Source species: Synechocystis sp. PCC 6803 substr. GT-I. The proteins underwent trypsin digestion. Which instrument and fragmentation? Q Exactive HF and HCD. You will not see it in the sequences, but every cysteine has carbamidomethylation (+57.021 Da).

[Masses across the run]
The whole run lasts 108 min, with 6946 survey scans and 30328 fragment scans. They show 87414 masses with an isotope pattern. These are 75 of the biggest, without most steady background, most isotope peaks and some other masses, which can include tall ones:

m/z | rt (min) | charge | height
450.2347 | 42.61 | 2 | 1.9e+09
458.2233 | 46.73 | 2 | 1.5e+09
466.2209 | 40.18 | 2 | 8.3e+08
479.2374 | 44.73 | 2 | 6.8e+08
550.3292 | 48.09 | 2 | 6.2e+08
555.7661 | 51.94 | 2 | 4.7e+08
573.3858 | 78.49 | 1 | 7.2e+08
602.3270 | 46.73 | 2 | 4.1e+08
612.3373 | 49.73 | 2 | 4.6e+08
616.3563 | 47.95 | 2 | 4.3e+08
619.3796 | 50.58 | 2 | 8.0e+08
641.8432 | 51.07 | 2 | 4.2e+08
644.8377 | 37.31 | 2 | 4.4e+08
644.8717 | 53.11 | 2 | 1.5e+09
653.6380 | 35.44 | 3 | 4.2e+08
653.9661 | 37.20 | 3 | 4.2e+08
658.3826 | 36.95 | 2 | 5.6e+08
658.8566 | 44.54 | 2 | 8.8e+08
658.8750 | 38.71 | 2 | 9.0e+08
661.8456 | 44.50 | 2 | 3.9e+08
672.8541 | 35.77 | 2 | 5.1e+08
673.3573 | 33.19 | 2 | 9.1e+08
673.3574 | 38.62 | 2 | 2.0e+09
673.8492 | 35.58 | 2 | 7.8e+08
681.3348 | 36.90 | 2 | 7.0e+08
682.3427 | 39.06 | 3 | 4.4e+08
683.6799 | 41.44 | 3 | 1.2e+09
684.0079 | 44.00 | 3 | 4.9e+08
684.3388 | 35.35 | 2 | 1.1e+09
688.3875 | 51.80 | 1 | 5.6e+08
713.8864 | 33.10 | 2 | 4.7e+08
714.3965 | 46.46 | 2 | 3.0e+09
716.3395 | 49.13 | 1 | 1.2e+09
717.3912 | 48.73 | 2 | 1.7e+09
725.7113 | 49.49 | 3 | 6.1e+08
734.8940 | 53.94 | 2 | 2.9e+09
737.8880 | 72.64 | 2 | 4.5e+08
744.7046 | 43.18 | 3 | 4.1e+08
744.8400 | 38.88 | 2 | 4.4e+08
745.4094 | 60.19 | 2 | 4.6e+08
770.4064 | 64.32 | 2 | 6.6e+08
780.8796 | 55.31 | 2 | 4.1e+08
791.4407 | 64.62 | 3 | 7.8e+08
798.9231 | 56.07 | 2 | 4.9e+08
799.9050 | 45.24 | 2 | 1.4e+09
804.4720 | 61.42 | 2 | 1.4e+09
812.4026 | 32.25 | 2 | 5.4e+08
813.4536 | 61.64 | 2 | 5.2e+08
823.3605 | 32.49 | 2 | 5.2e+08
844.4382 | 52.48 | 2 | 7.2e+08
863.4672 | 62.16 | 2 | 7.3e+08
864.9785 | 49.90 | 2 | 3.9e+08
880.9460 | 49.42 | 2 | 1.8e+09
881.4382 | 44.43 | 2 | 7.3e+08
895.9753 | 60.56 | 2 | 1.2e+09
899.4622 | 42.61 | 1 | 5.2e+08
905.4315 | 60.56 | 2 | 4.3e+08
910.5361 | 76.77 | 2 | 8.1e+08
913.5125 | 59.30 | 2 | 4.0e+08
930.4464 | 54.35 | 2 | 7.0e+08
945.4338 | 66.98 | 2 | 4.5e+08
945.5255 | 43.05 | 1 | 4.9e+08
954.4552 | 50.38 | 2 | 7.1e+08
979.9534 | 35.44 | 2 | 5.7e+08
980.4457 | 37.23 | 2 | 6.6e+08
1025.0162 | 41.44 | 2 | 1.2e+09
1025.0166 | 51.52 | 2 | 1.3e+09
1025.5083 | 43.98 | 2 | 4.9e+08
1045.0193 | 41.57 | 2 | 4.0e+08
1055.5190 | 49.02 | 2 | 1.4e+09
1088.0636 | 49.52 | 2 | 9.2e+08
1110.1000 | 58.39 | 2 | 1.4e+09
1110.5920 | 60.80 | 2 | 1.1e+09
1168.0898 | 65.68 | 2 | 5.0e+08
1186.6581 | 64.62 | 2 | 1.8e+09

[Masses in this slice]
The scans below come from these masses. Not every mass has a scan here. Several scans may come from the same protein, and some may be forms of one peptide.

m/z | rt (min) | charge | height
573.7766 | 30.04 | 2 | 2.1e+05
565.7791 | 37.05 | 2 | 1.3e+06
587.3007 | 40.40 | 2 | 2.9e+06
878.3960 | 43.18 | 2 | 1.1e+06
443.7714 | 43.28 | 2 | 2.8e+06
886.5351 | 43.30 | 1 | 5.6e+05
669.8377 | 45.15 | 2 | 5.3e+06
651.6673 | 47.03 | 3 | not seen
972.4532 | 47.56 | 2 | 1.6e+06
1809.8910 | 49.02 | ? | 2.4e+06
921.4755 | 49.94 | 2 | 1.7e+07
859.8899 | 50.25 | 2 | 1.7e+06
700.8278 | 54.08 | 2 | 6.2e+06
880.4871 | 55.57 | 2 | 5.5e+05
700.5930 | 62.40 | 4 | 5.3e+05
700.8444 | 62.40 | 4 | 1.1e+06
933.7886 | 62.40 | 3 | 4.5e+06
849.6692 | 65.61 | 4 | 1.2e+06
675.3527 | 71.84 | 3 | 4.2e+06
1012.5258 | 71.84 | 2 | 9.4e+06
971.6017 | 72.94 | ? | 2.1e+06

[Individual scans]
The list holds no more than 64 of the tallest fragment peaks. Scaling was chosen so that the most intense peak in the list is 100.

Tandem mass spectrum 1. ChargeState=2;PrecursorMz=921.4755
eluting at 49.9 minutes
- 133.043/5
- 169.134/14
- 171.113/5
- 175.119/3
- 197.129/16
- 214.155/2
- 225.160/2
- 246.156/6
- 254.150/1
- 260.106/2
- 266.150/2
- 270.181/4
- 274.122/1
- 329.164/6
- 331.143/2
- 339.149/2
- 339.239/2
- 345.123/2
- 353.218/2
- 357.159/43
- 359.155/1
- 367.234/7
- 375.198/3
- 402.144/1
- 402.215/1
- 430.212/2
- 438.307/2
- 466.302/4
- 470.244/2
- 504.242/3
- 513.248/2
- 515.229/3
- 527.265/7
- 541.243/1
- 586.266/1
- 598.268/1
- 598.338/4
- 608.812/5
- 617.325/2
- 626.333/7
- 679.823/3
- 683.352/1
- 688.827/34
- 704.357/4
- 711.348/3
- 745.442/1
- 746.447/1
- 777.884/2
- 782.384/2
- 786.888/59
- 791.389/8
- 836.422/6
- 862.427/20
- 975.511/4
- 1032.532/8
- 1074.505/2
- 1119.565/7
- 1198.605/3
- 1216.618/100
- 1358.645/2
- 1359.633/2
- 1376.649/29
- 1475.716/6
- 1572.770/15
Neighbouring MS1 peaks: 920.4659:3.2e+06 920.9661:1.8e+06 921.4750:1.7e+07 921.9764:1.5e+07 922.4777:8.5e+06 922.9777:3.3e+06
Annotation: y_1 +R 175.119, y_2 +A 246.156, y_3 +E 375.198, y_4 +E 504.242, y_5 +I 617.325, y_6 +S 704.357, y_7 +S 791.389, y_8 +A 862.427, y_9 +I 975.511, y_10 +G 1032.532, y_11 +S 1119.565, y_12 +P 1216.618, y_12^2+ 608.812, y_13 +C 1376.649, y_13^2+ 688.827, y_14 +V 1475.716, y_15 +P 1572.770, y_15^2+ 786.888, y_16^2+ +V 836.422, b_2 +IG 171.113, b_3 +V 270.181, b_4 +P 367.234, b_5 +V 466.302, b_6 +C 626.333, y_12-H2O 1198.605, y_13-H2O 1358.645, y_13-NH3 1359.633, y_13-H2O^2+ 679.823, y_15-H2O^2+ 777.884, a_4 339.239, a_5 438.307, a_6 598.338, internal VP-CO 169.134, internal VP 197.129, internal GVP 254.150, internal VC 260.106, internal CPS 345.123, internal GVPV 353.218, internal PVC 357.159, internal CPSG 402.144, internal PVCPS 541.243, internal PVCPSG 598.268, immonium C(cam) 133.043
Candidate: IGVPVCPSGIASSIEEAR
Probability correct: 0.99
Protein: Carbamoyl phosphate synthase large chain (carB, Q55756)

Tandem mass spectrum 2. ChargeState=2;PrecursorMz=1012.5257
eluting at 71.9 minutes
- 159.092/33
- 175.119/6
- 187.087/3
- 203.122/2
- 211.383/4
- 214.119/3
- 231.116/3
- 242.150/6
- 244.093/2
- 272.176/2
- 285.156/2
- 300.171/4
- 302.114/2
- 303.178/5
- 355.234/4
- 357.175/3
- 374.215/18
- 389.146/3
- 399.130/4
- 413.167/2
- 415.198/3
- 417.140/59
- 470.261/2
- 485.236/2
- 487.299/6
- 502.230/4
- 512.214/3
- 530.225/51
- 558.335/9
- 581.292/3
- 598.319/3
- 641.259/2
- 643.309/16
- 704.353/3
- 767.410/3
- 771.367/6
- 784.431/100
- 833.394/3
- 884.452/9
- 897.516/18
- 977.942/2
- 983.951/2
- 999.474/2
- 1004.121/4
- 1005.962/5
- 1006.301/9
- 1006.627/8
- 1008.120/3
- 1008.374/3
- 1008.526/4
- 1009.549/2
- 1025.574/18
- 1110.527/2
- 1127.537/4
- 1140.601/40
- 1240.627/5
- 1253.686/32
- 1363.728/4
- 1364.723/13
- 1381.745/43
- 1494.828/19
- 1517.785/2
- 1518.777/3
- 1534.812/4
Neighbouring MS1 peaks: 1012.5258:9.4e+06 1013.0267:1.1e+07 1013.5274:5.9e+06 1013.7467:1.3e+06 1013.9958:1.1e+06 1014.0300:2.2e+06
Annotation: y_1 +R 175.119, y_2 +Q 303.178, y_3 +A 374.215, y_4 +I 487.299, y_5 +A 558.335, y_7 +PE 784.431, y_8 +I 897.516, y_9 +Q 1025.574, y_10 +D 1140.601, y_11 +L 1253.686, y_12 +Q 1381.745, y_13 +I 1494.828, b_3 +DDW 417.140, b_4 +L 530.225, b_5 +I 643.309, b_6 +Q 771.367, b_7 +L 884.452, b_8 +D 999.474, b_9 +Q 1127.537, b_10 +I 1240.627, y_7-NH3 767.410, y_12-H2O 1363.728, y_12-NH3 1364.723, b_3-H2O 399.130, b_4-H2O 512.214, a_3 389.146, a_4 502.230, internal IQ 242.150, internal DQ 244.093, internal WL-CO 272.176, internal WL 300.171, internal DW 302.114, internal LIQ 355.234, internal QLD 357.175, internal DWL 415.198, internal IQLD 470.261, internal QLDQ 485.236, immonium W 159.092
Candidate: DDWLIQLDQIPEAIAQR
Probability correct: 0.99
Protein: Aspartate aminotransferase (aspC, Q55679)

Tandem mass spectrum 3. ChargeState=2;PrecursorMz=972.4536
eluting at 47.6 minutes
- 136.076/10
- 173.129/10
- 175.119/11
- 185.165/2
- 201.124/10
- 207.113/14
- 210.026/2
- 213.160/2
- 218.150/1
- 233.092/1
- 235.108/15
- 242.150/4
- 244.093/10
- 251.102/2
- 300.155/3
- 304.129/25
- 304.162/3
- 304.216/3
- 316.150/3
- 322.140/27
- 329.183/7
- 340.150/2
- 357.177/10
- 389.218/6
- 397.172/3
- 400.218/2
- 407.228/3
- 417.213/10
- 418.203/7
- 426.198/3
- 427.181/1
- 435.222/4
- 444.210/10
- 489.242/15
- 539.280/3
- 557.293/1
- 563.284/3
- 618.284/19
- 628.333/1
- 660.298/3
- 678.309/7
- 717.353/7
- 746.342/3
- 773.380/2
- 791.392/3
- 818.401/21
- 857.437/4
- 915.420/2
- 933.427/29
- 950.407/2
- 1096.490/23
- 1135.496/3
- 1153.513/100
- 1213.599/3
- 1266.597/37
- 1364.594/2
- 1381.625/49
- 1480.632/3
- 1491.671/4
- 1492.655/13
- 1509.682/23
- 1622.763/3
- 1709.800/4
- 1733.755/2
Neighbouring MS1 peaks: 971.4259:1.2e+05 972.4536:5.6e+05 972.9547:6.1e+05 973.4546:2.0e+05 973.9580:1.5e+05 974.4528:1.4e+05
Annotation: y_1 +R 175.119, y_2 +E 304.162, y_3 +N 418.203, y_4 +A 489.242, y_5 +E 618.284, y_6 +V 717.353, y_7 +T 818.401, y_8 +D 933.427, y_9 +Y 1096.490, y_10 +G 1153.513, y_11 +L 1266.597, y_12 +D 1381.625, y_13 +Q 1509.682, y_14 +L 1622.763, y_15 +S 1709.800, b_2 +AY 235.108, b_3 +S 322.140, b_4 +L 435.222, b_5 +Q 563.284, b_6 +D 678.309, b_7 +L 791.392, y_8-H2O 915.420, y_10-H2O 1135.496, y_12-NH3 1364.594, y_13-H2O 1491.671, y_13-NH3 1492.655, y_13-H2O^2+ 746.342, b_3-H2O 304.129, b_4-H2O 417.213, b_6-H2O 660.298, b_7-H2O 773.380, a_2 207.113, a_4 407.228, internal SL-CO 173.129, internal SL 201.124, internal YS-H2O 233.092, internal LQ 242.150, internal QD 244.093, internal YS 251.102, internal VEA 300.155, internal DTV 316.150, internal SLQ 329.183, internal LQD 357.177, internal SLQD 444.210, immonium Y 136.076
Candidate: AYSLQDLGYDTVEANER
Probability correct: 0.99
Protein: Riboflavin biosynthesis protein RibBA (ribBA, P74104)

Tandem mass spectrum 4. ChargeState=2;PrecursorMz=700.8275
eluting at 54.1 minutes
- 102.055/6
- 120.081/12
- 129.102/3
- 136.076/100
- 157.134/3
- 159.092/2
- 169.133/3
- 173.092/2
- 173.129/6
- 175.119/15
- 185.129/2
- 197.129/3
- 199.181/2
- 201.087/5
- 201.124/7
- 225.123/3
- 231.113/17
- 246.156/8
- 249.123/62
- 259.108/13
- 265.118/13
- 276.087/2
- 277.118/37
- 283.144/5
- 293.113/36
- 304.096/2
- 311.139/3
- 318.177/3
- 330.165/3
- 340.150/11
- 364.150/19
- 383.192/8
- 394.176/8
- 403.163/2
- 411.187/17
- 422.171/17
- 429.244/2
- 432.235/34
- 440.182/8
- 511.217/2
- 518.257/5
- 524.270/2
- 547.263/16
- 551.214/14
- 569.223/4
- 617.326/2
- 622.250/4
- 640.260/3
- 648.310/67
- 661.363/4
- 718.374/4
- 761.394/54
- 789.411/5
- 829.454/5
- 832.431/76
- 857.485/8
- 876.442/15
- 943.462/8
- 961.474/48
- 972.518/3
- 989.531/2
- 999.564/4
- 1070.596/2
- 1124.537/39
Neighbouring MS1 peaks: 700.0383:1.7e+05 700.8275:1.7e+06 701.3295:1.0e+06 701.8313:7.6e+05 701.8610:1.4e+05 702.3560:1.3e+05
Annotation: y_1 +R 175.119, y_2 +A 246.156, y_3 +W 432.235, y_4 +D 547.263, y_5 +T 648.310, y_6 +I 761.394, y_7 +A 832.431, y_8 +E 961.474, y_9 +Y 1124.537, b_2 +EF 277.118, b_3 +Y 440.182, b_4 +E 569.223, b_5 +A 640.260, y_8-H2O 943.462, b_2-H2O 259.108, b_3-H2O 422.171, b_4-H2O 551.214, b_5-H2O 622.250, a_1 102.055, a_2 249.123, internal AI-CO 157.134, internal EA-CO 173.092, internal AI 185.129, internal EA 201.087, internal YE-CO 265.118, internal FY-CO 283.144, internal YE 293.113, internal FY 311.139, internal ITD 330.165, internal YEA 364.150, internal TDW 403.163, internal FYEA 511.217, immonium F 120.081, immonium Y 136.076, immonium W 159.092
Candidate: EFYEAITDWAR
Probability correct: 0.99
Protein: Aspartate aminotransferase (aspC, Q55679)

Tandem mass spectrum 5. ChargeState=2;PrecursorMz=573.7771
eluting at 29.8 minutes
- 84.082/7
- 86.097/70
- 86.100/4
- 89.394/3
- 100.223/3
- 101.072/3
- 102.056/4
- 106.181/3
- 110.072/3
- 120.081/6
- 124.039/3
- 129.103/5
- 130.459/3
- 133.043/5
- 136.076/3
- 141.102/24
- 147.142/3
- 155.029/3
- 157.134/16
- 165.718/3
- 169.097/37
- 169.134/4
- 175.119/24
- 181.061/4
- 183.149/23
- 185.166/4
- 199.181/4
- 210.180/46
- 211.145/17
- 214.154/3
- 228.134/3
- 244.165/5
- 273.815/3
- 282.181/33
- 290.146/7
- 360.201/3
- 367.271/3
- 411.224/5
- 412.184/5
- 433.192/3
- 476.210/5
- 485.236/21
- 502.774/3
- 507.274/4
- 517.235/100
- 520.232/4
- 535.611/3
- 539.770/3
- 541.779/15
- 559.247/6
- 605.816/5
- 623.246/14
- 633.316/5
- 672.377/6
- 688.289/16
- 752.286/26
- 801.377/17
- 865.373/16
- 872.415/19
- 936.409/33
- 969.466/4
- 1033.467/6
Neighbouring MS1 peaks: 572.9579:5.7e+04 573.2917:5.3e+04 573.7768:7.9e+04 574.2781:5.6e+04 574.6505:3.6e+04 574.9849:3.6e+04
Annotation: y_1 +R 175.119, y_2 +D 290.146, y_4 +GE 476.210, y_5 +M[Oxidation] 623.246, y_6 +E 752.286, y_7 +I 865.373, y_7^2+ 433.192, y_8 +A 936.409, y_9 +P 1033.467, y_9^2+ 517.235, b_2 +LP 211.145, b_3 +A 282.181, y_5-CH4SO 559.247, y_6-CH4SO 688.289, y_7-CH4SO 801.377, y_8-CH4SO 872.415, y_9-CH4SO 969.466, y_9-CH4SO^2+ 485.236, a_2 183.149, p-CH4SO^2+ 541.779, internal PA-CO 141.102, internal PA 169.097, internal PAIE 411.224, immonium L/I 86.097, immonium E 102.056
Candidate: LPAIEM[Oxidation]GEDR
Probability correct: 0.99
Protein: Carbamoyl phosphate synthase large chain (carB, Q55756)

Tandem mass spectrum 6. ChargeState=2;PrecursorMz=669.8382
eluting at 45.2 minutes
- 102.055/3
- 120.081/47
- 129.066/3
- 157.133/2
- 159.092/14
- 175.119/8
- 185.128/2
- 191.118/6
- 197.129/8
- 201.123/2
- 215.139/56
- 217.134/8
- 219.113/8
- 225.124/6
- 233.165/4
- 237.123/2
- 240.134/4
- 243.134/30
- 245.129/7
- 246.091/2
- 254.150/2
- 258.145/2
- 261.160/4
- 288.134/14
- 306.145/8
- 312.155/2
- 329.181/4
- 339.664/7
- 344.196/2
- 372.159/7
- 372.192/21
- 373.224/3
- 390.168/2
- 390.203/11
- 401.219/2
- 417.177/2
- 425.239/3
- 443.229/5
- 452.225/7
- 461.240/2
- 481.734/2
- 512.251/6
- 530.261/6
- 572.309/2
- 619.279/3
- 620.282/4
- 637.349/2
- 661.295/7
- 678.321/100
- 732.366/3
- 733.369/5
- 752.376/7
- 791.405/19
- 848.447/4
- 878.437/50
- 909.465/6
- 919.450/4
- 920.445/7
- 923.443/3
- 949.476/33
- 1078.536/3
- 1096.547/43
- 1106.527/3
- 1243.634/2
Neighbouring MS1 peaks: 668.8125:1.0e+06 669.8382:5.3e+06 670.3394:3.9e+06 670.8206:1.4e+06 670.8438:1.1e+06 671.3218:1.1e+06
Annotation: y_1 +R 175.119, y_3 +YN 452.225, y_5 +PE 678.321, y_5^2+ 339.664, y_6 +L 791.405, y_7 +S 878.437, y_8 +A 949.476, y_9 +F 1096.547, b_2 +EI 243.134, b_3 +F 390.203, b_4 +A 461.240, y_5-NH3 661.295, y_9-H2O 1078.536, b_2-H2O 225.124, b_3-H2O 372.192, b_4-H2O 443.229, b_5-H2O 530.261, a_1 102.055, a_2 215.139, internal FA-CO 191.118, internal SL 201.123, internal FA 219.113, internal IF-CO 233.165, internal IF 261.160, internal FAS-H2O 288.134, internal FAS 306.145, internal PEY 390.168, immonium F 120.081
Candidate: EIFASLPEYNR
Probability correct: 0.99
Protein: Sll0487 protein (sll0487, Q55818)

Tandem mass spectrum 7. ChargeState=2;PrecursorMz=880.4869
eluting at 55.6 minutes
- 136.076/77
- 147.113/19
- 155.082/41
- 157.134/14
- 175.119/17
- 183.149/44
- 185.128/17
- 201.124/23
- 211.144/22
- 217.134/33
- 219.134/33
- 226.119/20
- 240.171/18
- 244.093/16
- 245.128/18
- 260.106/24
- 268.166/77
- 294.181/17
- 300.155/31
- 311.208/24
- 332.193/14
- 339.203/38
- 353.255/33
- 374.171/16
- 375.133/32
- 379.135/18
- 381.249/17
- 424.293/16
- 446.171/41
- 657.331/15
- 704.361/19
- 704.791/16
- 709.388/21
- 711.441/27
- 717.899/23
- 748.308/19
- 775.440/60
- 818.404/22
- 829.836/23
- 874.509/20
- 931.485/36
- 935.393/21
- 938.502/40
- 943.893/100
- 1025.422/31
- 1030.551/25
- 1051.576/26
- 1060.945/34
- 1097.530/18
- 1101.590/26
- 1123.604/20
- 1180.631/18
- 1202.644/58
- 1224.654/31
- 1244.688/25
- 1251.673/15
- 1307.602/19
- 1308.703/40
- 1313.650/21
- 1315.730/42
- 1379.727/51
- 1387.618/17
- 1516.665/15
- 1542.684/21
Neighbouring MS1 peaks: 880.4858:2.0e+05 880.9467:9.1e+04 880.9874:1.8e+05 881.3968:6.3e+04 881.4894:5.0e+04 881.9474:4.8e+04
Annotation: y_1 +K 147.113, y_7 775.440, y_8 +Y 938.502, y_9 +I 1051.576, y_10 +E 1180.631, y_11 +A 1251.673, y_13 +AG 1379.727, b_2 +GP 155.082, b_3 +L 268.166, b_4 +I 381.249, b_8 709.388, y_2-NH3 201.124, y_7-CH4SO 711.441, y_8-CH4SO 874.509, y_12-CH4SO 1244.688, y_13-CH4SO 1315.730, a_3 240.171, a_4 353.255, immonium Y 136.076
Candidate: GPLIAGAEIYPIM[Oxidation]LSAK
Probability correct: 0.99
Protein: Aspartate aminotransferase (aspC, Q55679)

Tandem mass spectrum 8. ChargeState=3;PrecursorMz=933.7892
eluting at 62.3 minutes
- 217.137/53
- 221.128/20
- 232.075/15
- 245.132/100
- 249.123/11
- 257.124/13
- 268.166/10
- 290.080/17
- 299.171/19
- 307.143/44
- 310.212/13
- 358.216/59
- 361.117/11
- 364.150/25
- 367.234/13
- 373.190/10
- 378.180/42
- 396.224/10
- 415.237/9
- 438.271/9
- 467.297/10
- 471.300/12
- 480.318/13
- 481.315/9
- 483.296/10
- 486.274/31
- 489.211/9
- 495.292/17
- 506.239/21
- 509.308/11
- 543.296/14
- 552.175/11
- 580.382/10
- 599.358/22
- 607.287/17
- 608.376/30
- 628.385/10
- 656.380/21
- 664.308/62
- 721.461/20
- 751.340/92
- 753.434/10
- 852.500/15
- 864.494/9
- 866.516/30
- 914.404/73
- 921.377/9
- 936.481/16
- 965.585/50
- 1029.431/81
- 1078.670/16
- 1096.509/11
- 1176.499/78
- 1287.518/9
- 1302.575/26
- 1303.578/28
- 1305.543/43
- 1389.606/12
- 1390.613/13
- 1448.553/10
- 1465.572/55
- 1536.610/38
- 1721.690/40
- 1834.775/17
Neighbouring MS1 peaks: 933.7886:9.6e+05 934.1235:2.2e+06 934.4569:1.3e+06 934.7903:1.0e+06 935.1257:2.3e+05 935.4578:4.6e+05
Annotation: y_2 +CK 307.143, y_3 +A 378.180, y_4 +Q 506.239, y_5 +T 607.287, y_6 +G 664.308, y_7 +S 751.340, y_8 +Y 914.404, y_9 +D 1029.431, y_10 +F 1176.499, y_11 +E 1305.543, y_12 +C 1465.572, y_13 +A 1536.610, y_15 +GQ 1721.690, y_16 +I 1834.775, b_2 +IM 245.132, b_3 +I 358.216, b_4 +L 471.300, b_6 +GA 599.358, b_7 +G 656.380, b_8 +P 753.434, b_9 +I 866.516, b_10 +V 965.585, b_11 +I 1078.670, y_4-NH3 489.211, y_12-NH3 1448.553, a_2 217.137, a_7 628.385, internal AC 232.075, internal GQA 257.124, internal GPI 268.166, internal CE 290.080, internal IGQ 299.171, internal PIV 310.212, internal ACE 361.117, internal GPIV 367.234, internal MILG 415.237, internal PIVIG 480.318, internal CEFD 552.175, internal PIVIGQ 608.376
Candidate: IMILGAGPIVIGQACEFDYSGTQACK
Probability correct: 0.99
Protein: Carbamoyl phosphate synthase large chain (carB, Q55756)

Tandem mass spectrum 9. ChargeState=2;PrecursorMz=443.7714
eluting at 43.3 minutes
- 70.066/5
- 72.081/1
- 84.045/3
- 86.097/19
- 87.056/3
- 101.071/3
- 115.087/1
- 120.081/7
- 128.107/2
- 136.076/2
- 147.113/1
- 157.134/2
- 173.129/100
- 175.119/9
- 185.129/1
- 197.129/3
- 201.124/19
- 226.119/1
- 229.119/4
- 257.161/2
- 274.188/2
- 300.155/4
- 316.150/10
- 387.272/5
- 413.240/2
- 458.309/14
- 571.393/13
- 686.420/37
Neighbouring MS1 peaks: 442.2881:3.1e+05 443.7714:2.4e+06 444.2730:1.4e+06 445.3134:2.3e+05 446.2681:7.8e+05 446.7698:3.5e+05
Annotation: y_1 +R 175.119, y_2 +V 274.188, y_3 +L 387.272, y_4 +A 458.309, y_5 +L 571.393, y_6 +D 686.420, b_2 +SI 201.124, b_3 +D 316.150, y_2-NH3 257.161, a_2 173.129, internal LA-CO 157.134, internal LA 185.129, internal ID 229.119, internal DLA 300.155, internal IDLA 413.240, immonium V 72.081, immonium L/I 86.097
Candidate: SIDLALVR
Probability correct: 0.99
Protein: Sll0487 protein (sll0487, Q55818)

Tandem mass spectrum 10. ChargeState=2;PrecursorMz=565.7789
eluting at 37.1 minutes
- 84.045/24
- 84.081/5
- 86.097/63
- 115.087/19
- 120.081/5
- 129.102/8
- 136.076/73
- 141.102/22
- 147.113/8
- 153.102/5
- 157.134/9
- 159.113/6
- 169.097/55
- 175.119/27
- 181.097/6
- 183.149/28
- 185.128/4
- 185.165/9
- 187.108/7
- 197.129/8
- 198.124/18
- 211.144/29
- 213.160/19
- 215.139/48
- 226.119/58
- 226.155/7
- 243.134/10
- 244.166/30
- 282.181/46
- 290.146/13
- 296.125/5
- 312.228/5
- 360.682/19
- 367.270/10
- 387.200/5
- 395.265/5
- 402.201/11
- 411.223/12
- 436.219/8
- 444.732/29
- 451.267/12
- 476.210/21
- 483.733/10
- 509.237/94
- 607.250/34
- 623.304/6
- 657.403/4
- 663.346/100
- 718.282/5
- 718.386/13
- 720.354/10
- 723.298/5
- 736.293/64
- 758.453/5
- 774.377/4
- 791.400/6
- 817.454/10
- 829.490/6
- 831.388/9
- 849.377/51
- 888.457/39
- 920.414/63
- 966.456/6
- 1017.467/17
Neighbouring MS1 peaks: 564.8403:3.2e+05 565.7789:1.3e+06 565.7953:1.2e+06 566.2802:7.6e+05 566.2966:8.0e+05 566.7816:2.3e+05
Relative to scan 5, the neutral mass is about 16.00 Da lighter. The peaks in common include that scan's b_2, b_3, y_1, y_2 and y_4. Moved by the same mass: that scan's y_5 to 607.250, y_6 to 736.293, y_7 to 849.377, y_8 to 920.414, y_9 to 1017.467.
Annotation: y_1 +R 175.119, y_2 +D 290.146, y_4 +GE 476.210, y_5 +M 607.250, y_6 +E 736.293, y_7 +I 849.377, y_8 +A 920.414, y_9 +P 1017.467, y_9^2+ 509.237, b_2 +LP 211.144, b_3 +A 282.181, b_4 +I 395.265, y_6-H2O 718.282, a_2 183.149, a_4 367.270, internal PA-CO 141.102, internal AI-CO 157.134, internal PA 169.097, internal AI 185.128, internal PAIE 411.223, immonium E-H2O 84.045, immonium L/I 86.097
Candidate: LPAIEMGEDR
Probability correct: 0.99
Protein: Carbamoyl phosphate synthase large chain (carB, Q55756)
Further peaks fit a co-eluting peptide: EIPQPDYLR/2 at m/z 565.80, with b_2 243.134, y_3 451.267, y_5 663.346, y_6 791.400, y_7 888.457

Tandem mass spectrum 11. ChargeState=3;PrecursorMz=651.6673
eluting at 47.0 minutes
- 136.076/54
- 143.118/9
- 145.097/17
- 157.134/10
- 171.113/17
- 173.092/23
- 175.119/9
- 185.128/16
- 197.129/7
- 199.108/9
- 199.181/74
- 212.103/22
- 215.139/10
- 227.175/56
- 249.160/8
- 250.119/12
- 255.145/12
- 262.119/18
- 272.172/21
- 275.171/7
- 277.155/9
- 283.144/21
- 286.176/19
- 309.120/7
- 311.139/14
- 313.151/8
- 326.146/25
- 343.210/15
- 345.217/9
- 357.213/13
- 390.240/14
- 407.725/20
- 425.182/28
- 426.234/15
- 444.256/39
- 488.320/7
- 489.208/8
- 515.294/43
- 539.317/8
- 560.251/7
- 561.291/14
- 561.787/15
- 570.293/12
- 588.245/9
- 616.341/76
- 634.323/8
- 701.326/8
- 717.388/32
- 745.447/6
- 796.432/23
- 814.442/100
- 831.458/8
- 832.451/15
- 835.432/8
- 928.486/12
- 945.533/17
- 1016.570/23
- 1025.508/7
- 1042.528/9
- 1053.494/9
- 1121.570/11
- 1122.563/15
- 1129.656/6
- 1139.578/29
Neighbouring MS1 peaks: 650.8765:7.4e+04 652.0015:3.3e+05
Annotation: y_1 +R 175.119, y_2 +P 272.172, y_3 +A 343.210, y_4 +T 444.256, y_5 +A 515.294, y_6 +T 616.341, y_7 +T 717.388, y_8 +P 814.442, y_8^2+ 407.725, y_9 +N 928.486, y_10 +N 1042.528, y_11 +P 1139.578, y_11^2+ 570.293, b_2 +IL 227.175, b_3 +Y 390.240, b_8 1025.508, y_2-NH3 255.145, y_8-H2O 796.432, y_11-H2O 1121.570, y_11-NH3 1122.563, y_11-H2O^2+ 561.291, b_5-NH3 634.323, a_2 199.181, internal TA-CO 145.097, internal PT-CO 171.113, internal TA 173.092, internal PT 199.108, internal PN 212.103, internal LY-CO 249.160, internal FN 262.119, internal LY 277.155, internal YF-CO 283.144, internal YF 311.139, internal NPT 313.151, internal PNN 326.146, internal YFN 425.182, internal NYPN 489.208, internal YFNY 588.245, immonium Y 136.076
Candidate: ILYFNYPNNPTTATAPR
Probability correct: 0.99
Protein: Aspartate aminotransferase (aspC, Q55679)

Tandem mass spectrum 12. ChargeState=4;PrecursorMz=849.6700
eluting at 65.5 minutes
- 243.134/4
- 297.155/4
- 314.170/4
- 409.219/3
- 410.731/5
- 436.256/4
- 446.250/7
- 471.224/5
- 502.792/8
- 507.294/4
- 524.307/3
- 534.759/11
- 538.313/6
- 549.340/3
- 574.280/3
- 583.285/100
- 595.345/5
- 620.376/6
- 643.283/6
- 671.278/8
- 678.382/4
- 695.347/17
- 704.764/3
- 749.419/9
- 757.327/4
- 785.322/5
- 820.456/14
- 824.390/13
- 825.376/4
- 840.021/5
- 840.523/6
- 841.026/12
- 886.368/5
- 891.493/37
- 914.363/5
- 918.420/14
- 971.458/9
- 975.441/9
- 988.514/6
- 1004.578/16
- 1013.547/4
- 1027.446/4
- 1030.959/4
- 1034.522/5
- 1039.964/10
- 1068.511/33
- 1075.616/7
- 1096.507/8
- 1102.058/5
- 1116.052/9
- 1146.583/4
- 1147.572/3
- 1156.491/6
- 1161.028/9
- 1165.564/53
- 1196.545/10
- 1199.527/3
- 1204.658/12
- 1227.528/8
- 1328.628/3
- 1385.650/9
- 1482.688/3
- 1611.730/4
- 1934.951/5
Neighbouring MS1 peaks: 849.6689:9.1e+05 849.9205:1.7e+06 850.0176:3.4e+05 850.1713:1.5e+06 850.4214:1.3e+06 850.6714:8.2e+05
Annotation: y_3 +SFR 409.219, y_6 +GTQ 695.347, y_7 +E 824.390, y_8 +F 971.458, y_9 +P 1068.511, y_9^2+ 534.759, y_10 +P 1165.564, y_10^2+ 583.285, y_11 +Y 1328.628, y_12 +G 1385.650, y_16^2+ 918.420, y_17^2+ +N 975.441, y_18^2+ +E 1039.964, y_19^2+ +L 1096.507, y_20^2+ +E 1161.028, y_21^2+ +A 1196.545, b_3 +APQ 297.155, b_5 +PI 507.294, b_6 +I 620.376, b_7 +E 749.419, b_8 +A 820.456, b_9 +A 891.493, b_10 +I 1004.578, b_11 +A 1075.616, b_12 +E 1204.658, b_20^2+ 1034.522, b_21^2+ +Y 1116.052, y_10-H2O^2+ 574.280, y_18-H2O^2+ 1030.959, internal IE 243.134, internal IEA 314.170, internal PQPI 436.256, internal PPFE 471.224, internal PIIEA 524.307, internal PQPII 549.340, internal PIIEAA 595.345, internal PESHGY 671.278, internal PQPIIE 678.382
Candidate: APQPIIEAAIAELENPESHGYPPFEGTQSFR
Probability correct: 0.85
Alternative assignments: PAQPIIEAAIAELENPESHGYPPFEGTQSFR - 0.15
These differ by one swap of neighbours.
Protein: Aspartate aminotransferase (aspC, Q55679)

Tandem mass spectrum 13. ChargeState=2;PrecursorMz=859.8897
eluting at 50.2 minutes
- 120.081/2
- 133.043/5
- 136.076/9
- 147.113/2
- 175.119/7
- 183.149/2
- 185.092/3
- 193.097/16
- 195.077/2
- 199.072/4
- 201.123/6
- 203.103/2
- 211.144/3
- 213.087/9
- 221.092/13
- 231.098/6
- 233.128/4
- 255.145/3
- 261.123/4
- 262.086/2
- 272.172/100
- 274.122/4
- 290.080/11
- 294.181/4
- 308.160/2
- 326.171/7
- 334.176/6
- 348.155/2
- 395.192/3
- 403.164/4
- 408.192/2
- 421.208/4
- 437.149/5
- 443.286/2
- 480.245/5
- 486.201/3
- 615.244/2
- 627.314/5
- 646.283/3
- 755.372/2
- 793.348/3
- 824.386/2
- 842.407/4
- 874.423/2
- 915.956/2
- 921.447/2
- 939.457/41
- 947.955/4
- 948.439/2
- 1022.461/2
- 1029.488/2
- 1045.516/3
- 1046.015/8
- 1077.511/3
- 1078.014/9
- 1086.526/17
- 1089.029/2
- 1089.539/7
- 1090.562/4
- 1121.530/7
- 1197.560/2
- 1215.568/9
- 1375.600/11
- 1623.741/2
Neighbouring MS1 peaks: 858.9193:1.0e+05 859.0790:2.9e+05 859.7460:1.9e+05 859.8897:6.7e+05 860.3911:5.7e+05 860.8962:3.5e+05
Annotation: y_1 +K 147.113, y_2 +F 294.181, y_4 +GE 480.245, y_5 +F 627.314, y_6 +Q 755.372, y_7 +S 842.407, y_8 +P 939.457, y_9 +F 1086.526, y_10 +E 1215.568, y_11 +C 1375.600, b_2 +ET 231.098, y_7-H2O 824.386, y_8-H2O 921.447, y_10-H2O 1197.560, b_2-H2O 213.087, b_3-H2O 326.171, b_4-H2O 486.201, b_5-H2O 615.244, a_2 203.103, internal ICE 403.164, internal CEF 437.149, internal PSQFGE 646.283, immonium F 120.081, immonium C(cam) 133.043
Candidate: ETICEFPSQFGEFK
Probability correct: 0.99
Protein: Riboflavin biosynthesis protein RibBA (ribBA, P74104)

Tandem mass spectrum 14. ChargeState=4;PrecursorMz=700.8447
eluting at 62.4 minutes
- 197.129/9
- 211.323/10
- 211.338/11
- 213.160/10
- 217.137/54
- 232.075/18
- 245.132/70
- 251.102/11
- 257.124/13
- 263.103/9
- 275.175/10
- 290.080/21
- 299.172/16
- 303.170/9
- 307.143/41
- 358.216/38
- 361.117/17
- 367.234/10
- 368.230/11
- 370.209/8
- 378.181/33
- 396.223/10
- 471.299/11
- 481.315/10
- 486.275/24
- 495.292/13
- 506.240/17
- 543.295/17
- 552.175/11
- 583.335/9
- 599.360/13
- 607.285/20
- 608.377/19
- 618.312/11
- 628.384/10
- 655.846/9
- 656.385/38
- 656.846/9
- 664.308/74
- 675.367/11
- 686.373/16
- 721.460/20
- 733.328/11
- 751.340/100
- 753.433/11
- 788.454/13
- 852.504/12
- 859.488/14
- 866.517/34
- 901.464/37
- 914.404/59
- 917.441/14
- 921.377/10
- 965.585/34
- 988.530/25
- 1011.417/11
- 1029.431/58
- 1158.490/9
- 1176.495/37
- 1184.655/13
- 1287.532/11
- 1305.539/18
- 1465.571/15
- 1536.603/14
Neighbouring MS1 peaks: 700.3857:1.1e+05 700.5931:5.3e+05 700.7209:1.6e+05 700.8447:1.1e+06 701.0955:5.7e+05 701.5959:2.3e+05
Annotation: y_2 +CK 307.143, y_3 +A 378.181, y_4 +Q 506.240, y_5 +T 607.285, y_6 +G 664.308, y_7 +S 751.340, y_8 +Y 914.404, y_9 +D 1029.431, y_10 +F 1176.495, y_11 +E 1305.539, y_12 +C 1465.571, y_13 +A 1536.603, b_2 +IM 245.132, b_3 +I 358.216, b_4 +L 471.299, b_6 +GA 599.360, b_7 +G 656.385, b_8 +P 753.433, b_9 +I 866.517, b_10 +V 965.585, y_7-H2O 733.328, y_9-H2O 1011.417, y_10-H2O 1158.490, y_11-H2O 1287.532, a_2 217.137, a_7 628.384, internal IV 213.160, internal AC 232.075, internal YS 251.102, internal GQA 257.124, internal FD 263.103, internal CE 290.080, internal IGQ 299.172, internal ACE 361.117, internal GPIV 367.234, internal IGQA 370.209, internal CEFD 552.175, internal PIVIGQ 608.377
Candidate: IMILGAGPIVIGQACEFDYSGTQACK selected as M+1
Probability correct: 0.99
Protein: Carbamoyl phosphate synthase large chain (carB, Q55756)

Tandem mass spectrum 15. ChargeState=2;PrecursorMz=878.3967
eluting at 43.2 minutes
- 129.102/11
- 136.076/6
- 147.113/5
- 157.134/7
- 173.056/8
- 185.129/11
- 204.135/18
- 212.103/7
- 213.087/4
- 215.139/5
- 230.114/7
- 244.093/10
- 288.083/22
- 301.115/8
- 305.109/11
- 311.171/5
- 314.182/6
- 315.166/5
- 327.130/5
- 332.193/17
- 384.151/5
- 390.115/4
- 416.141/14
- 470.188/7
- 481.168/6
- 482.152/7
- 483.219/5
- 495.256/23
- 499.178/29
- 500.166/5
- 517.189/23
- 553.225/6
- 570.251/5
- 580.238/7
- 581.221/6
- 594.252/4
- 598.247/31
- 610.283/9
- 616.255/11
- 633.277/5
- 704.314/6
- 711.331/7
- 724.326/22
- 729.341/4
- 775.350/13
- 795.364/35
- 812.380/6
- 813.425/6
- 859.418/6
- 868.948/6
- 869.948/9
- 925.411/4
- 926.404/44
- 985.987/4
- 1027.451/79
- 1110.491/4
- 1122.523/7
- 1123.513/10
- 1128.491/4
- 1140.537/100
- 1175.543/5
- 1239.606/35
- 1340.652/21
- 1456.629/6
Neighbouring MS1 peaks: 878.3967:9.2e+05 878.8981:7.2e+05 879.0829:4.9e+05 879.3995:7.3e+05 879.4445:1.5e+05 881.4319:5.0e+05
Annotation: y_1 +K 147.113, y_2 +G 204.135, y_3 +Q 332.193, y_4 +Y 495.256, y_5 +D 610.283, y_6 +N 724.326, y_7 +A 795.364, y_8 +M 926.404, y_9 +T 1027.451, y_10 +L 1140.537, y_11 +V 1239.606, y_12 +T 1340.652, b_2 +DG 173.056, b_3 +D 288.083, b_4 +Q 416.141, b_5 +T 517.189, b_6 +V 616.255, b_7 +L 729.341, y_1-H2O 129.102, y_3-H2O 314.182, y_3-NH3 315.166, y_10-H2O 1122.523, y_10-NH3 1123.513, b_5-H2O 499.178, b_5-NH3 500.166, b_6-H2O 598.247, b_7-H2O 711.331, b_8-H2O 812.380, b_11-H2O 1128.491, internal QT-H2O 212.103, internal LT 215.139, internal QT 230.114, internal DQ 244.093, internal GDQ 301.115, immonium Y 136.076
Candidate: DGDQTVLTMANDYQGK
Probability correct: 0.99
Protein: Slr1173 protein (slr1173, P74254)

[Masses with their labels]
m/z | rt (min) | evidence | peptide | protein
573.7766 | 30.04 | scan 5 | LPAIEM[Oxidation]GEDR | carB
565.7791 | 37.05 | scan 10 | LPAIEMGEDR | carB
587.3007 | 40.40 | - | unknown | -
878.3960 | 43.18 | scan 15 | DGDQTVLTMANDYQGK | Slr1173 protein (P74254)
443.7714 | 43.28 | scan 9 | SIDLALVR | Sll0487 protein (Q55818)
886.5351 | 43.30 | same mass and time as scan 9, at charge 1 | SIDLALVR | Sll0487 protein (Q55818)
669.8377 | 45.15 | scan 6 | EIFASLPEYNR | Sll0487 protein (Q55818)
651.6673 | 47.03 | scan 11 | ILYFNYPNNPTTATAPR | aspC
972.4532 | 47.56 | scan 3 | AYSLQDLGYDTVEANER | ribBA
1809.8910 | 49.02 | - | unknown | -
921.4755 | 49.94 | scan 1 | IGVPVCPSGIASSIEEAR | carB
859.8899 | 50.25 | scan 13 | ETICEFPSQFGEFK | ribBA
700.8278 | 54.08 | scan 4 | EFYEAITDWAR | aspC
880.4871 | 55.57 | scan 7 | GPLIAGAEIYPIM[Oxidation]LSAK | aspC
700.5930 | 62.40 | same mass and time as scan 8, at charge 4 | IMILGAGPIVIGQACEFDYSGTQACK | carB
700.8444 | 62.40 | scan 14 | IMILGAGPIVIGQACEFDYSGTQACK selected as M+1 | carB
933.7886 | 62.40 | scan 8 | IMILGAGPIVIGQACEFDYSGTQACK | carB
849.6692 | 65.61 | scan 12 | APQPIIEAAIAELENPESHGYPPFEGTQSFR | aspC
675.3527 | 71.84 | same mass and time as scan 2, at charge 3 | DDWLIQLDQIPEAIAQR | aspC
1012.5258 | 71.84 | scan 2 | DDWLIQLDQIPEAIAQR | aspC
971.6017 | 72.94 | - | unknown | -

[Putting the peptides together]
- Scans 1, 5, 8, 10 and 14: 3 peptides of Carbamoyl phosphate synthase large chain (carB, Q55756). These scans cover residues 10-35, 120-129 and 139-156 of its 1081 residues.
- Scans 2, 4, 7, 11 and 12: 5 peptides of Aspartate aminotransferase (aspC, Q55679). These scans cover residues 49-79, 137-170 and 173-200 of its 394 residues.
- Scans 3 and 13: 2 peptides of Riboflavin biosynthesis protein RibBA (ribBA, P74104). These scans cover residues 210-223 and 310-326 of its 556 residues.
- Scans 6 and 9: 2 peptides of Sll0487 protein (sll0487, Q55818). These scans cover residues 197-207 and 382-389 of its 402 residues.